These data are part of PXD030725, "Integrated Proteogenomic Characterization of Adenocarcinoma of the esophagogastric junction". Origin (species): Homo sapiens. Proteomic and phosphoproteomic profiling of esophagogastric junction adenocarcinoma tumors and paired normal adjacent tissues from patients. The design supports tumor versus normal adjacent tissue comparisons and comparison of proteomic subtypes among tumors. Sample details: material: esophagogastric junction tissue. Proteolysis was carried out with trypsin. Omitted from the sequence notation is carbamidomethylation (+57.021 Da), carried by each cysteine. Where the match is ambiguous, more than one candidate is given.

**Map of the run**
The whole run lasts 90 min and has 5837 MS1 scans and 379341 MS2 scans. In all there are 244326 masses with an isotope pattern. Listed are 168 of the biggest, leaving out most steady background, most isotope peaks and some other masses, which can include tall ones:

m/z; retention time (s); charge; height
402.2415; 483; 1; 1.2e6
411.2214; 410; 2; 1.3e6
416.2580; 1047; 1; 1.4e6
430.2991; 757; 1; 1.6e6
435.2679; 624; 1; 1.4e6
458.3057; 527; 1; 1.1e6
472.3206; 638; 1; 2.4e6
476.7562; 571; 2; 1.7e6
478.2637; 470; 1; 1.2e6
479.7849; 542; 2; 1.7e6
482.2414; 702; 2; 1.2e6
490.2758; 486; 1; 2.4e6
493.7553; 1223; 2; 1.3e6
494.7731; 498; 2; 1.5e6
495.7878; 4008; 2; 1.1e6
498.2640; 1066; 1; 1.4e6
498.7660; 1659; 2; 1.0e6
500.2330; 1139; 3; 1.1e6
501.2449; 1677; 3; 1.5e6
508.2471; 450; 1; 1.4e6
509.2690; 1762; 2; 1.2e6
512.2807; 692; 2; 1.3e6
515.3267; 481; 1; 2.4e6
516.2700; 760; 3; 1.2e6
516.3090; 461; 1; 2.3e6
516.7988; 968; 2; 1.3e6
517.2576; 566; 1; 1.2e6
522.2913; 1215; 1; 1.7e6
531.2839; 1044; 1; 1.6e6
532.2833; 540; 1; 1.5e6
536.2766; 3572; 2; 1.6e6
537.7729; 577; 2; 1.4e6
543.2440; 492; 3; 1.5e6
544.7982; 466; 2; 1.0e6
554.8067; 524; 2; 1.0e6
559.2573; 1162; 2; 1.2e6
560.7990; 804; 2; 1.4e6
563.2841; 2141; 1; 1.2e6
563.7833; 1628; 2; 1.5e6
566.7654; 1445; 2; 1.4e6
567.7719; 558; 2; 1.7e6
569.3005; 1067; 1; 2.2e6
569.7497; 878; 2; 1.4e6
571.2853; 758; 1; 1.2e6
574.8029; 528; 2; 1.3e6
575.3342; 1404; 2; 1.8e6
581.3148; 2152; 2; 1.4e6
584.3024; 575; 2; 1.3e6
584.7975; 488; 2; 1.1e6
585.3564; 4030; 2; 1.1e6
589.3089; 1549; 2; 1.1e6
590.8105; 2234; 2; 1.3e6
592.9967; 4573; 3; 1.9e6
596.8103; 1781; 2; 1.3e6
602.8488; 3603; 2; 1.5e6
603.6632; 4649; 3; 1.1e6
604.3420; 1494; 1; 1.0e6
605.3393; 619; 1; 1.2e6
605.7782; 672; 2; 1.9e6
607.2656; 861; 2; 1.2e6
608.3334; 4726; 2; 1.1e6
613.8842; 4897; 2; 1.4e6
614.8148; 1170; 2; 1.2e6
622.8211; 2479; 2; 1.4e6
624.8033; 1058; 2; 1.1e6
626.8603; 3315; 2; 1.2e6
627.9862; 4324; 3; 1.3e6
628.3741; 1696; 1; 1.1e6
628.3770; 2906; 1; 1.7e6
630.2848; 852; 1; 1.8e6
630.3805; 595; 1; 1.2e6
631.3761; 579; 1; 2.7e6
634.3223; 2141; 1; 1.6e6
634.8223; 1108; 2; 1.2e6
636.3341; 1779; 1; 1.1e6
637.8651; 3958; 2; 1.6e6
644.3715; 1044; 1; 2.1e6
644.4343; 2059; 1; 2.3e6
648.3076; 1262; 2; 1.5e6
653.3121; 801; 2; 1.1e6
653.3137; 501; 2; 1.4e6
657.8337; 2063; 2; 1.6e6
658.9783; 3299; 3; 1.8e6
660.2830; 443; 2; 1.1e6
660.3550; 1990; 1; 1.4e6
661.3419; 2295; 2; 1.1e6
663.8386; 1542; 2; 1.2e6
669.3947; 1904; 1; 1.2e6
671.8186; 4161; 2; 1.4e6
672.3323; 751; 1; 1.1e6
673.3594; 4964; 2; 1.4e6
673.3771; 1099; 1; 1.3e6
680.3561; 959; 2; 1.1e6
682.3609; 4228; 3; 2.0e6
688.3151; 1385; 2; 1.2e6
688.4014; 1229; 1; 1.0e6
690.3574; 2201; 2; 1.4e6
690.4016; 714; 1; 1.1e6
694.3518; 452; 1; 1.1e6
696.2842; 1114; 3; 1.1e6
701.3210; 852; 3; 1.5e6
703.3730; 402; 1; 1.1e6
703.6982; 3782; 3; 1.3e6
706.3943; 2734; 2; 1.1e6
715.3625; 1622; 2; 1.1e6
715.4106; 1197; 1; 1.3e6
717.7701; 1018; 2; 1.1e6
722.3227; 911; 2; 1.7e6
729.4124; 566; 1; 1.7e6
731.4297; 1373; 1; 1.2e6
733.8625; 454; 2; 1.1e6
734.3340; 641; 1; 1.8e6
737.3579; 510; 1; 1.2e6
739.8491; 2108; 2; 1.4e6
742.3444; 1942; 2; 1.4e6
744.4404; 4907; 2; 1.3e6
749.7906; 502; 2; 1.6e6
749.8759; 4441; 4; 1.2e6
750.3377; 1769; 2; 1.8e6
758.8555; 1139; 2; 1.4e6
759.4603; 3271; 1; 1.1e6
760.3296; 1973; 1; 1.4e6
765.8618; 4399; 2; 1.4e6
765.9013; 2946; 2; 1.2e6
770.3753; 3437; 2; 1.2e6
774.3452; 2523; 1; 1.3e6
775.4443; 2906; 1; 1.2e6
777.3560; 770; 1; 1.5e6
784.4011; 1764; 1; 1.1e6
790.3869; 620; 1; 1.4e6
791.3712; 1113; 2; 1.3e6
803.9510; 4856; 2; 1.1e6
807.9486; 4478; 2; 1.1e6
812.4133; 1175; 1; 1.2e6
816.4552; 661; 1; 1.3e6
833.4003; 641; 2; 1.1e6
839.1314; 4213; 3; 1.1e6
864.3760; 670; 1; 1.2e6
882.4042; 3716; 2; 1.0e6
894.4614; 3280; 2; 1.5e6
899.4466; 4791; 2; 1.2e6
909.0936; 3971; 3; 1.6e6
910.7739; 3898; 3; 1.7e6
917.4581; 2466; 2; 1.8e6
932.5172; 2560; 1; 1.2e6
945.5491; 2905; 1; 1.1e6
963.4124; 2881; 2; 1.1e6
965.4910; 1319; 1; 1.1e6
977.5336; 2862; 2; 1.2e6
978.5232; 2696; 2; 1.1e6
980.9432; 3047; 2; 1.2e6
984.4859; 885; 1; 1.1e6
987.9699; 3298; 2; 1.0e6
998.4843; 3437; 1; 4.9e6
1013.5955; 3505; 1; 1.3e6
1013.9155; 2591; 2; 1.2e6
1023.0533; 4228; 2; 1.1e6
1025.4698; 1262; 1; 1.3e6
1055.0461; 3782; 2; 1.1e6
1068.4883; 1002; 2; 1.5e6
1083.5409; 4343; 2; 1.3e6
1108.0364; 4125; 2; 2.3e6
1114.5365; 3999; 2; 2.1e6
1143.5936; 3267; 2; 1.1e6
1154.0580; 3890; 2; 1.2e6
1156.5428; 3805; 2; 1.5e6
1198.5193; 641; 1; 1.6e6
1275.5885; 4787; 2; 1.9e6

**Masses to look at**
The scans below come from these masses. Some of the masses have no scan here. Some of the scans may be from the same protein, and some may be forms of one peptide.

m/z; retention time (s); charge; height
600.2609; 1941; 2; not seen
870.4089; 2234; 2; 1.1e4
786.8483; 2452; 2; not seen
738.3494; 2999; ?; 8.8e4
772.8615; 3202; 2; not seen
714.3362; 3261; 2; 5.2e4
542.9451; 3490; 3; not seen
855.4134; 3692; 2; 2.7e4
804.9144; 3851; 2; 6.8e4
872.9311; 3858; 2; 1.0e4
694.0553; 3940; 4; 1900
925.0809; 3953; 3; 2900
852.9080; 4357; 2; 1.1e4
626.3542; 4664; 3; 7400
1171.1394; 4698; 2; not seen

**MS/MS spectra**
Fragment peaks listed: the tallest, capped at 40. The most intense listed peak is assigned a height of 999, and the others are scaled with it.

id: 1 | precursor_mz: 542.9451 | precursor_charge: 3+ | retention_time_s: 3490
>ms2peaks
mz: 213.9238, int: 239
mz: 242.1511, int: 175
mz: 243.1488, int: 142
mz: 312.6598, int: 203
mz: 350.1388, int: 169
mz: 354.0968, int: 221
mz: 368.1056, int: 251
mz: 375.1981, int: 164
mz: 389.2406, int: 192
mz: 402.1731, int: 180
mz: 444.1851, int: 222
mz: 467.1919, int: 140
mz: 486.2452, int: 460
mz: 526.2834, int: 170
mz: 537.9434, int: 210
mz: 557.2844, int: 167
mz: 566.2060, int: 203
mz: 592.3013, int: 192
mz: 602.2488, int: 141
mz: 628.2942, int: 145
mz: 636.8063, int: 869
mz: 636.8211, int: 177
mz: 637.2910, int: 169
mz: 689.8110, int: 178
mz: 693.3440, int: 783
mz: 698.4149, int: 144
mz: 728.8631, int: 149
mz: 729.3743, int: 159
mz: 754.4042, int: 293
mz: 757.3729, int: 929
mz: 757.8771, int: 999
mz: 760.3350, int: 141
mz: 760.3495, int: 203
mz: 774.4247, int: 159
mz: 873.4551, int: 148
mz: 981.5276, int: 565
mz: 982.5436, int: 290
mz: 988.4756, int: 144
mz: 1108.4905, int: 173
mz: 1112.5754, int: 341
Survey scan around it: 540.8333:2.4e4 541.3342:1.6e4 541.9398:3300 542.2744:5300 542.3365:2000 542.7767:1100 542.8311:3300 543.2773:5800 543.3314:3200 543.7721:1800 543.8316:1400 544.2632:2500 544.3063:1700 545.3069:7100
Sequence: IGALCMNIIDHELK (prob. 0.99)
Peak labels: 757.88 (y13++ isotope), 757.37 (y13++), 636.81 (y10++), 693.34 (y11++), 981.53 (y8), 486.25 (y12+++), 1112.58 (y9), 754.40 (y6), 760.35 (b7), 389.24 (y3), 242.15 (b3), 728.86 (y12++), 628.29 (b6-H2O)

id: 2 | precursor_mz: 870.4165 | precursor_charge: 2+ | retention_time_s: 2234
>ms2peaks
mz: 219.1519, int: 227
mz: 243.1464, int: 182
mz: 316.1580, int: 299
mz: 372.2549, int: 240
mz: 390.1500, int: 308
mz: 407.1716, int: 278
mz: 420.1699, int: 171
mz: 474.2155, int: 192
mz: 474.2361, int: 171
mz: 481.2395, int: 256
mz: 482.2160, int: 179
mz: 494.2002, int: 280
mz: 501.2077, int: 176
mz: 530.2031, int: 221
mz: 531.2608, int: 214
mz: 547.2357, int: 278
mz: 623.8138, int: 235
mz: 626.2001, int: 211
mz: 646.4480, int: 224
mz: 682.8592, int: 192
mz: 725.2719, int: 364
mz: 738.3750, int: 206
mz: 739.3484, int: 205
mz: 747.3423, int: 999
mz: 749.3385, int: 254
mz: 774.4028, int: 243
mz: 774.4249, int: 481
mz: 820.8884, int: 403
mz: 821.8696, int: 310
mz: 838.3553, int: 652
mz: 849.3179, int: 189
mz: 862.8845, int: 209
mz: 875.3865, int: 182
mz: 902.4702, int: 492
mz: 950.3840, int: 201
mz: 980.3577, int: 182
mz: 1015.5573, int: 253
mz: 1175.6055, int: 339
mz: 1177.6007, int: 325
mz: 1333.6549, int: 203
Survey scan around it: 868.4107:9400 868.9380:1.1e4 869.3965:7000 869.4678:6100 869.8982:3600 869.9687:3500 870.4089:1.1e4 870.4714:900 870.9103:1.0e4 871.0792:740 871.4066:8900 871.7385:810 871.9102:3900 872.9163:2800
Sequence: VFCSACLQECLKPK (prob. 0.99)
Peak labels: 747.34 (y12++), 838.36 (b7), 902.47 (y7), 774.42 (y6), 820.89 (y13++), 725.27 (b6), 1175.61 (y9), 494.20 (b4), 407.17 (b3), 547.24 (b5-H2O), 1015.56 (y8), 372.25 (y3), 623.81 (y10++), 219.15 (a2), 531.26 (int. ECLK), 1333.65 (y11)

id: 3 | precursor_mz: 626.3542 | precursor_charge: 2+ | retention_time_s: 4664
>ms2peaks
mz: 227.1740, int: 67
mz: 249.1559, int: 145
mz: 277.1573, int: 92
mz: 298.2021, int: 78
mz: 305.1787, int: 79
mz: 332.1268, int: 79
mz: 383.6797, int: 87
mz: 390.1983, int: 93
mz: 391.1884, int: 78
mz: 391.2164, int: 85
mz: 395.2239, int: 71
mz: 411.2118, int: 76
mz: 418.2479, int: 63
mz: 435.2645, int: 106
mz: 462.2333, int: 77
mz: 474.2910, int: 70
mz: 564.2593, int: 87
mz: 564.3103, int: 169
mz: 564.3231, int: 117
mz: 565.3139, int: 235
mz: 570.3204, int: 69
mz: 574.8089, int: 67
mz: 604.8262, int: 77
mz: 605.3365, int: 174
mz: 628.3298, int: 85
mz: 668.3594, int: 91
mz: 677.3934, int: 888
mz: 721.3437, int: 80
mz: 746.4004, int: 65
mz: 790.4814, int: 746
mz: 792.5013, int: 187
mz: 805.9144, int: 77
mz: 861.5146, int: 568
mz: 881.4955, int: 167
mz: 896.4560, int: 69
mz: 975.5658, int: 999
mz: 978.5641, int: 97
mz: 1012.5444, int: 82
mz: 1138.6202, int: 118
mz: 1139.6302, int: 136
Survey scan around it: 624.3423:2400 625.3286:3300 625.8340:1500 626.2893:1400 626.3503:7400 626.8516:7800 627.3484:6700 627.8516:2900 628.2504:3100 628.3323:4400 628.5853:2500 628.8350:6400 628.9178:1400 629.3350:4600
Sequence: IYNALIEFIR (prob. 0.99)
Peak labels: 975.57 (y8), 677.39 (y5), 790.48 (y6), 861.51 (y7), 564.31 (y4), 249.16 (a2), 1139.63 (y9 isotope), 1138.62 (y9), 435.26 (y3), 390.20 (int. IEF), 277.16 (b2), 462.23 (b4), 227.17 (int. LI), 418.25 (y3-NH3)

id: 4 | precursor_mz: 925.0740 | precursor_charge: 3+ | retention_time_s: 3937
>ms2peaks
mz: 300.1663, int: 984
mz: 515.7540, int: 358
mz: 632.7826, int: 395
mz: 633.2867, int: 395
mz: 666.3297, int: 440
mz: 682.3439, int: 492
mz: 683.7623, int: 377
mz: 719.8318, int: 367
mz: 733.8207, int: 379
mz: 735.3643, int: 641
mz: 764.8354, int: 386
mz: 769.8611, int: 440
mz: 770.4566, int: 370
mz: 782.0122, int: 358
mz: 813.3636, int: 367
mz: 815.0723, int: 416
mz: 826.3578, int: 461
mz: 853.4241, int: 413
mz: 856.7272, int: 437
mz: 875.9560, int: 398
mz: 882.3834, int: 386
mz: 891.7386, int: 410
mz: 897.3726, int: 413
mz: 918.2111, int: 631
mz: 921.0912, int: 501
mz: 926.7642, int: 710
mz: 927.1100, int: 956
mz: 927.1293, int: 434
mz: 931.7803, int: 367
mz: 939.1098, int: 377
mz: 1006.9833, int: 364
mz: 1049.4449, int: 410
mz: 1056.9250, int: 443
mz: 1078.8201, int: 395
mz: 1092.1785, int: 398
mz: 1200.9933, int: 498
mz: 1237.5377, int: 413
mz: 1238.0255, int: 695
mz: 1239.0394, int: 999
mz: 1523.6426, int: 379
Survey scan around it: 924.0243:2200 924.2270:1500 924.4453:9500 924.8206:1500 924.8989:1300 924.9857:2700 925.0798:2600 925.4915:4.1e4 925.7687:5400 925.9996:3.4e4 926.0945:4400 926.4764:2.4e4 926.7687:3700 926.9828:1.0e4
Sequence: LWMTSGHWQHYSENMFSFEVEK (prob. 0.60)
Peak labels: 300.17 (b2), 1237.54 (y20++), 1049.44 (y16++), 632.78 (b10++), 633.29 (b10++ isotope), 813.36 (b7)

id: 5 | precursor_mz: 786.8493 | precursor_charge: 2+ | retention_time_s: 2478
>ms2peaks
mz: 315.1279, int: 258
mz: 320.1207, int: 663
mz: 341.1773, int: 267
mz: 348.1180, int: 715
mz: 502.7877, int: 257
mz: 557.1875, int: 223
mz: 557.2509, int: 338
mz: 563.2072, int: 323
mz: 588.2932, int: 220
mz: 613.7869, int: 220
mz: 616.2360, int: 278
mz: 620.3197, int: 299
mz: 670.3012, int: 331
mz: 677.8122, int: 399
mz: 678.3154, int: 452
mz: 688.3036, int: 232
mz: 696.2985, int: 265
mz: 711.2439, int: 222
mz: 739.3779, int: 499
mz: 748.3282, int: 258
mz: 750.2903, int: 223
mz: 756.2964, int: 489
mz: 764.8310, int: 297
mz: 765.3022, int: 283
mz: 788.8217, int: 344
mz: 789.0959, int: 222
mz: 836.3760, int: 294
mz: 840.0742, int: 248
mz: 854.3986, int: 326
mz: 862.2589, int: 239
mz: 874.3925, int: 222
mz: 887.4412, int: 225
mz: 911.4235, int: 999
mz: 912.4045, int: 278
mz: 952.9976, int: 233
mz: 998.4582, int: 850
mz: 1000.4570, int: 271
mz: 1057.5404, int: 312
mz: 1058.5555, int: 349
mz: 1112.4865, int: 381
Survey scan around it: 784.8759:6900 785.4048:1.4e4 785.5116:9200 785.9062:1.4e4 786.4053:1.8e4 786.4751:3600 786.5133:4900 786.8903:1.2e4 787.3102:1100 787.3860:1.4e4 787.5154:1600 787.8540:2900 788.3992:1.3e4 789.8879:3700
Sequence: W[Dioxidation]ELNSGDGAFYGPK (prob. 0.90)
Peak labels: 911.42 (y9), 998.46 (y10), 348.12 (b2), 320.12 (a2), 739.38 (y7), 678.32 (y13++ isotope), 677.81 (y13++), 1112.49 (y11), 854.40 (y8)

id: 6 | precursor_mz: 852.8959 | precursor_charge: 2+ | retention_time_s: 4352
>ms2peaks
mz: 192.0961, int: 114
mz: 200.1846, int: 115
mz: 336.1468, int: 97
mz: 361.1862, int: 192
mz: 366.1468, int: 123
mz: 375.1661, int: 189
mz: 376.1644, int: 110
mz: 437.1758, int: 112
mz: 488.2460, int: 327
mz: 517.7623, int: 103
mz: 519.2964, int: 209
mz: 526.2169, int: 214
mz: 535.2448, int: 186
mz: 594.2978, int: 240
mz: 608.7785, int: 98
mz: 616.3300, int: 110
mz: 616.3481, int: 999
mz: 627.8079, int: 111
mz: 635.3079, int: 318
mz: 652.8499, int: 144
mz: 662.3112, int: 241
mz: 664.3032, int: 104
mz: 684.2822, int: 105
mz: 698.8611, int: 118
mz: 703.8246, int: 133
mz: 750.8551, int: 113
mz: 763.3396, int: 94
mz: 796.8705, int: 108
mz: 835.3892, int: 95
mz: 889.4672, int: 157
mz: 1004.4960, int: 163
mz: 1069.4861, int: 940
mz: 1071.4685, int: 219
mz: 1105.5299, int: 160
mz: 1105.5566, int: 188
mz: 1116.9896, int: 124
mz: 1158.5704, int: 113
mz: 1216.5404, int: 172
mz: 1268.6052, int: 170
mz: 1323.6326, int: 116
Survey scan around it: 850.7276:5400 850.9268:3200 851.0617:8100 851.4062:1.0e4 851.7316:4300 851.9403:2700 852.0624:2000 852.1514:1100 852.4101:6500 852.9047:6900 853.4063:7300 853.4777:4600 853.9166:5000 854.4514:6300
Sequence: SMFAYTDCIPQLMK (prob. 0.99)
Peak labels: 616.35 (y5), 519.30 (y4), 1268.61 (y10), 1004.50 (y8), 1105.53 (y9), 889.47 (y7), 366.15 (b3)

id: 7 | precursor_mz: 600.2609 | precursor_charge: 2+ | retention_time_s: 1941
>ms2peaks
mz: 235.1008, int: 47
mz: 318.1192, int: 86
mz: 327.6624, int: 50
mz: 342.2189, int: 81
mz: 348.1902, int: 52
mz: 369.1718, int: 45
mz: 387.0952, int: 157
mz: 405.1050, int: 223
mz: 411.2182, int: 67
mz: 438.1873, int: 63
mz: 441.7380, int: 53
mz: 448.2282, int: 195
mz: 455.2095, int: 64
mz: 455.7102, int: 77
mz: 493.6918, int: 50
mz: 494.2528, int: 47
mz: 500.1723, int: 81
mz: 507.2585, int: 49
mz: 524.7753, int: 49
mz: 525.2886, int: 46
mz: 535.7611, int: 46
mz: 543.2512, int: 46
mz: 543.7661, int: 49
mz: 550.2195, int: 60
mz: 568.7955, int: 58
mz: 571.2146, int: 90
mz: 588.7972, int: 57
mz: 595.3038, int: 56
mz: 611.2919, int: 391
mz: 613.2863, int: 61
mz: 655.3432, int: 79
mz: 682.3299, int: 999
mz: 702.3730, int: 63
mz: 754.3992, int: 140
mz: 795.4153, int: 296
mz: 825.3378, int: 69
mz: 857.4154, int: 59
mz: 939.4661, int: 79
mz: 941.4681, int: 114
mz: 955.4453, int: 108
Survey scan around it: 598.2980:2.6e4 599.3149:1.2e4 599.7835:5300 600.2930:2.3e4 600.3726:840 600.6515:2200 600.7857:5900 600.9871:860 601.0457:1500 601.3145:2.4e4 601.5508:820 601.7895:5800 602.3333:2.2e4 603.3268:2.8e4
Sequence: EDCIAYICR (prob. 0.99)
Peak labels: 682.33 (y5), 611.29 (y4), 795.42 (y6), 405.11 (b3), 448.23 (y3), 387.10 (b3-H2O), 955.45 (y7), 571.21 (b5-H2O), 318.12 (y2-NH3), 500.17 (b4-H2O), 348.19 (int. IAY)

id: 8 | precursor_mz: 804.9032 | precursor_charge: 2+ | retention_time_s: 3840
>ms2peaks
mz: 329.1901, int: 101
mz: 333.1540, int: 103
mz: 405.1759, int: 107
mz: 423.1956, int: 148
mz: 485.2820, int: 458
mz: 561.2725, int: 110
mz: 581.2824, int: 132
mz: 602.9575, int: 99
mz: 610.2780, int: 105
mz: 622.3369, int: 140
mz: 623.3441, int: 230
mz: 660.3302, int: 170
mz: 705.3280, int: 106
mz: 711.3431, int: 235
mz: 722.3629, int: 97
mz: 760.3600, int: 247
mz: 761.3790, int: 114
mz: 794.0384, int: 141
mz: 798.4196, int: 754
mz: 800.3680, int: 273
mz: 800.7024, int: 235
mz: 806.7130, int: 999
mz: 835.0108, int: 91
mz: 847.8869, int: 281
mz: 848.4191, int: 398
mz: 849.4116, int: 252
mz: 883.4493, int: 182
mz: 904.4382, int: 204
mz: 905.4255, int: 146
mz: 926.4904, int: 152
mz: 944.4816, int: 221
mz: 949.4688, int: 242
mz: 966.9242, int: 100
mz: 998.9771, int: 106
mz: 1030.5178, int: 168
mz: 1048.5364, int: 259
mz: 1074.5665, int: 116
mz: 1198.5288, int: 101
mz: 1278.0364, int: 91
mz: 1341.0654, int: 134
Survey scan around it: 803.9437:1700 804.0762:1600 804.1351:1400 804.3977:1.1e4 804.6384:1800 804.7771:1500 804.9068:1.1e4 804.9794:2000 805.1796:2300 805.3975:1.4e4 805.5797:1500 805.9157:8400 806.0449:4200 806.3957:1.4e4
Sequence: GFQEVVTPN[Deamidated]IFNSR (prob. 0.50); else GFQEVVTPNIFN[Deamidated]SR (prob. 0.30)
The doubt is over which residue is modified.
Peak labels (top candidate): 848.42 (y7), 1048.54 (y9), 949.47 (y8), 660.33 (b6), 1030.52 (y9-H2O), 761.38 (b7), 333.15 (b3)

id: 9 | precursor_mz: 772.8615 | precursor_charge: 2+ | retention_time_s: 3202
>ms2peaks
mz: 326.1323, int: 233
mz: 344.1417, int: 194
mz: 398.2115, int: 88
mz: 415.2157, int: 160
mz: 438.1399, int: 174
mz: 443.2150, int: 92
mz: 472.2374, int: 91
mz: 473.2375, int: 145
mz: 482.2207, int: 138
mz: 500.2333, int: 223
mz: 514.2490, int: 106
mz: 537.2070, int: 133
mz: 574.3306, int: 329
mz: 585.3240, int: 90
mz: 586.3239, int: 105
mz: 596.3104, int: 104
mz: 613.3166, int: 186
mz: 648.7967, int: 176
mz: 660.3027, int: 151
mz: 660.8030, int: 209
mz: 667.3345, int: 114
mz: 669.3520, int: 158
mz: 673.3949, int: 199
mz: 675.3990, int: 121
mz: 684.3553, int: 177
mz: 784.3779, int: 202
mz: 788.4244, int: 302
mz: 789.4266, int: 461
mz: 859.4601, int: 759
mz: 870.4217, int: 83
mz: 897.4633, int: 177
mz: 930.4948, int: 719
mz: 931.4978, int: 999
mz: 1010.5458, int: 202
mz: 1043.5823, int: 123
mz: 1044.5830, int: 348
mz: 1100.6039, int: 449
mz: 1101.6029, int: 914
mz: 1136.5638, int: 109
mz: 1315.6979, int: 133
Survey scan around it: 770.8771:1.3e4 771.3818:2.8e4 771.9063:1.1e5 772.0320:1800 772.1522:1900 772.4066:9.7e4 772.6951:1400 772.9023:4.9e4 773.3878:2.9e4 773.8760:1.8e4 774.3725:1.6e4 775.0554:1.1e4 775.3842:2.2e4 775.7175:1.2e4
Sequence: FTCPVCLEVYEK (prob. 0.70)
Peak labels: 648.80 (y10++), 667.33 (y5), 1136.56 (y9)

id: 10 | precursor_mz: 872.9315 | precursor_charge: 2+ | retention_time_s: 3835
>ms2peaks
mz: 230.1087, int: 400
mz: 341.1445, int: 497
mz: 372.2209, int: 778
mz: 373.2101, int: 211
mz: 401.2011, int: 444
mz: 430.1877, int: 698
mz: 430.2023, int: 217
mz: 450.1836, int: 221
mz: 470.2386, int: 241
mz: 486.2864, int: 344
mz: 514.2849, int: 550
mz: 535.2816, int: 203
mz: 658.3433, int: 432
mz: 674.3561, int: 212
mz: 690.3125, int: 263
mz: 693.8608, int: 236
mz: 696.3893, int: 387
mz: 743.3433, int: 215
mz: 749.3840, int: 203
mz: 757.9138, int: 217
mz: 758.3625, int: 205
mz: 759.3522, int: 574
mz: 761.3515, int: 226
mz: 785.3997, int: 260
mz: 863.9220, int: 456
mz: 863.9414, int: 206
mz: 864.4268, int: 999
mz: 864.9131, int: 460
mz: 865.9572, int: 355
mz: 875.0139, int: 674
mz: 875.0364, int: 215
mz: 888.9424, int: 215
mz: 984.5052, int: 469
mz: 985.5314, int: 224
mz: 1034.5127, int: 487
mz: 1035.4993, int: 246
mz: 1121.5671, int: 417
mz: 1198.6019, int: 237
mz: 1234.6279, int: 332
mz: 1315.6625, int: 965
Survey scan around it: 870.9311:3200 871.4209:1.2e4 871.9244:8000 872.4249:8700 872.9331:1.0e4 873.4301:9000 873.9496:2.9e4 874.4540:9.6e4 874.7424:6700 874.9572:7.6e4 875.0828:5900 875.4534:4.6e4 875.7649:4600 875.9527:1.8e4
Sequence: ETQAPAYLIDLMHDK (prob. 0.90)
Peak labels: 864.43 (precursor-NH3++), 1315.66 (y11), 430.19 (b4), 341.14 (b3-H2O), 984.51 (y8), 863.92 (precursor-H2O++), 658.34 (y11++), 1198.60 (b11-NH3), 693.86 (y12++), 761.35 (b7), 743.34 (b7-H2O), 758.36 (y6), 749.38 (y13-NH3++)

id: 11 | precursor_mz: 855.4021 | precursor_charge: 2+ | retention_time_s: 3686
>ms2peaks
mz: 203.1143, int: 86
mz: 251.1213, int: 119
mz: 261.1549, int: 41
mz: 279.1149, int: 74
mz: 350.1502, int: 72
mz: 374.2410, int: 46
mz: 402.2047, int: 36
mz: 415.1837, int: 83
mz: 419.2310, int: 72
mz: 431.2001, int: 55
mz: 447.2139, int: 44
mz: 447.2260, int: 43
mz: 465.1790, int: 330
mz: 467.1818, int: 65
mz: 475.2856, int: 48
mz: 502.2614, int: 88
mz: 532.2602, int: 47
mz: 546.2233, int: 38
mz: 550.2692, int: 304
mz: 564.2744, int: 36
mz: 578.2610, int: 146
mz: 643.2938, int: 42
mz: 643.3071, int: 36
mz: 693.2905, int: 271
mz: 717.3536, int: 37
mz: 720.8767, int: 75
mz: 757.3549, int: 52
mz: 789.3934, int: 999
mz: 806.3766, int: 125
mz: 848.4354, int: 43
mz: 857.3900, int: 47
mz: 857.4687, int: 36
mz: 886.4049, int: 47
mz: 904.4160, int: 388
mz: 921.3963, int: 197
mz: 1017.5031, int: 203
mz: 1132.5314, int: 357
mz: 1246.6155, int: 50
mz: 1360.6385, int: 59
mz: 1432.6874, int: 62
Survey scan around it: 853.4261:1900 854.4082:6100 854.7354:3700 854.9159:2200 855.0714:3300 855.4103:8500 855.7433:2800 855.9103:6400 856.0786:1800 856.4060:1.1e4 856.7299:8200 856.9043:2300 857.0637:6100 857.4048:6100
Sequence: FMADIDLDPGCTLNK (prob. 0.99)
Peak labels: 789.39 (y7), 904.42 (y8), 1132.53 (y10), 465.18 (b4), 550.27 (a5), 693.29 (b6), 1017.50 (y9), 921.40 (b8), 578.26 (b5), 806.38 (b7), 251.12 (a2), 415.18 (int. ADID), 279.11 (b2), 350.15 (b3), 1360.64 (y12), 475.29 (y4), 886.40 (y8-H2O), 374.24 (y3), 261.15 (y2)

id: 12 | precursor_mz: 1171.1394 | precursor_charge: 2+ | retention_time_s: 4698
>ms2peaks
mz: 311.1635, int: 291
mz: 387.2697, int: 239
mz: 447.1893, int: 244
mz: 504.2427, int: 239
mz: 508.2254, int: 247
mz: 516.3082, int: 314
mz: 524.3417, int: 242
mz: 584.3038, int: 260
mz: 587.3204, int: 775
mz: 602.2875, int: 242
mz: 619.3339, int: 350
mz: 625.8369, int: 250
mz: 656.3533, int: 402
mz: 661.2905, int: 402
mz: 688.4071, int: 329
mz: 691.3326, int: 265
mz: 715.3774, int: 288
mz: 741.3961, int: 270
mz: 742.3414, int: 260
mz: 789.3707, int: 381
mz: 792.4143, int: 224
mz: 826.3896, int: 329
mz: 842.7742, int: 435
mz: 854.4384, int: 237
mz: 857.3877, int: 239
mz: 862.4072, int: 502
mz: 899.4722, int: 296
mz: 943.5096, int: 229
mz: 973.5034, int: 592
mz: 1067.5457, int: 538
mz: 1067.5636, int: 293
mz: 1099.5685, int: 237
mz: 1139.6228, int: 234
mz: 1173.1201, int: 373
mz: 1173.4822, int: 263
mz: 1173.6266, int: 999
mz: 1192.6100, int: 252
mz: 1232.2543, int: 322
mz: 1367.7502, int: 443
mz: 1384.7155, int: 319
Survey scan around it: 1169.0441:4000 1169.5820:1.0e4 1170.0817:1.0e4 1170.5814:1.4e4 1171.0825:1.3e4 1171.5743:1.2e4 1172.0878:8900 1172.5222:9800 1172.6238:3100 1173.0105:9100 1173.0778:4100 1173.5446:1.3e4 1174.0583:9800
Sequence: LLQTMSDLAPSNLLAQQEVLR selected as M+1 (prob. 0.40)
Peak labels: 587.32 (b5), 973.50 (b9), 1367.75 (y12), 656.35 (b6-H2O), 789.37 (b7), 1384.72 (b13), 516.31 (y4), 447.19 (int. MSDL), 387.27 (y3)

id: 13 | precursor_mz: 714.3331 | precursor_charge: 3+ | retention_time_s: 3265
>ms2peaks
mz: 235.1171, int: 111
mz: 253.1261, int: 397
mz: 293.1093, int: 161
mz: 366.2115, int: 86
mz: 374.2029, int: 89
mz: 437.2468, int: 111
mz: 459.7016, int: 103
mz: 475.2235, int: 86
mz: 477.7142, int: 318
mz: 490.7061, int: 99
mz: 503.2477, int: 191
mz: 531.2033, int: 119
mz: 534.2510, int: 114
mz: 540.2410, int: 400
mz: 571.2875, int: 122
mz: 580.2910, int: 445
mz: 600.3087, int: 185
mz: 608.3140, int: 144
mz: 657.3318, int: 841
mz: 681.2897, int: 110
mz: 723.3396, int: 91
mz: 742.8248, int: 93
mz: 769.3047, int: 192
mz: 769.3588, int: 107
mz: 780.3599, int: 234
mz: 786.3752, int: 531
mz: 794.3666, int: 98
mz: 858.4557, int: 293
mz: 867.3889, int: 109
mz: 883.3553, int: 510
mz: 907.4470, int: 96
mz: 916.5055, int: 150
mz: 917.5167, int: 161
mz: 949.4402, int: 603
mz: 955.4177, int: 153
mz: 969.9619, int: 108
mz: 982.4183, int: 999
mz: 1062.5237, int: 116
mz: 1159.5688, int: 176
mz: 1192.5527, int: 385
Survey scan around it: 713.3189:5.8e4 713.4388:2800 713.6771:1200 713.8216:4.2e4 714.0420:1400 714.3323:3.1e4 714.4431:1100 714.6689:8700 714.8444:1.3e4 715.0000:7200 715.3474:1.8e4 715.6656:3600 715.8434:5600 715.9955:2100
Sequence: unassigned

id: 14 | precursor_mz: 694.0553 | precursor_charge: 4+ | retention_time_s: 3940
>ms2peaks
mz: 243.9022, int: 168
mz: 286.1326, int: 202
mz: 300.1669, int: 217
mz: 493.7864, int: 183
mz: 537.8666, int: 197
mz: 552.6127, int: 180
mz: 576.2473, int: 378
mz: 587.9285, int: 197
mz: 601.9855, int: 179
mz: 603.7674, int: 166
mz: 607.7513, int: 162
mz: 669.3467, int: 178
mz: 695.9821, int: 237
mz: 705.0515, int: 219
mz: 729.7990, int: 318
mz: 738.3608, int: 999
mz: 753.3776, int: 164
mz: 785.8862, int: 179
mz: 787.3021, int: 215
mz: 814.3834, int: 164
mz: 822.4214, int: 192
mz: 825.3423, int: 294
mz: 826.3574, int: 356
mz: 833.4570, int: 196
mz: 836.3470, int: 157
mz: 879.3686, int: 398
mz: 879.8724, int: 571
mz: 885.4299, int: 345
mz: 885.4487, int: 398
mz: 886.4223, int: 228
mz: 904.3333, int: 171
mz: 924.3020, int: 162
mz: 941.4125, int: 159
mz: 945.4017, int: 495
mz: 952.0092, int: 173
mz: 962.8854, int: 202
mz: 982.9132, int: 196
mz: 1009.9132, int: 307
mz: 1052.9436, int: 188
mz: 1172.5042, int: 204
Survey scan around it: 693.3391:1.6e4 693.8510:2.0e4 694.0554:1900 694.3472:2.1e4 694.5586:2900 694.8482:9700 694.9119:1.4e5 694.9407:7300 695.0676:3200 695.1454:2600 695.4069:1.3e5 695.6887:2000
Sequence: LWMTSGHWQHYSENMFSFEVEK (prob. 0.60)
Peak labels: 738.36 (y6), 879.87 (b14++ isotope), 879.37 (b14++), 885.43 (y7), 1009.91 (b16-NH3++), 825.34 (y20+++), 300.17 (b2), 1052.94 (b17-H2O++)

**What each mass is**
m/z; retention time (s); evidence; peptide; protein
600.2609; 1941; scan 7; EDCIAYICR; MINK1
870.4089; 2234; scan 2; VFCSACLQECLKPK; RNF114
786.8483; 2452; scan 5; W[Dioxidation]ELNSGDGAFYGPK; TARS1
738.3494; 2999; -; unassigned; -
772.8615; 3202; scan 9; FTCPVCLEVYEK (uncertain); RNF114, if the peptide is right
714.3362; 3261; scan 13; unassigned; -
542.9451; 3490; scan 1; IGALCMNIIDHELK; KIFAP3
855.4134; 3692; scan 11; FMADIDLDPGCTLNK; TARS1
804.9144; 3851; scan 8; GFQEVVTPN[Deamidated]IFNSR (only a guess); TARS1, if the peptide is right
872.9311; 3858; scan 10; ETQAPAYLIDLMHDK; KIFAP3
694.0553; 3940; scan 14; LWMTSGHWQHYSENMFSFEVEK (uncertain); TARS1, if the peptide is right
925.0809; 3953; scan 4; LWMTSGHWQHYSENMFSFEVEK (uncertain); TARS1, if the peptide is right
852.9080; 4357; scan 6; SMFAYTDCIPQLMK; KIFAP3
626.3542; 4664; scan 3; IYNALIEFIR; TARS1
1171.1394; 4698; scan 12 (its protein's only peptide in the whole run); LLQTMSDLAPSNLLAQQEVLR selected as M+1 (only a guess); RIPOR2, if the peptide is right (rests on one peptide)

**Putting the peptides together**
- Scans 1, 6 and 10: 3 peptides of Kinesin-associated protein 3 (KIFAP3, Q92845). These scans cover residues 219-232, 418-431 and 631-645 of its 792 residues.
- Scans 3, 5 and 11: 3 peptides of Threonine--tRNA ligase 1, cytoplasmic (TARS1, P26639). These scans cover residues 352-361, 530-543 and 646-660 of its 723 residues. Scans 4, 8 and 14 may belong here too.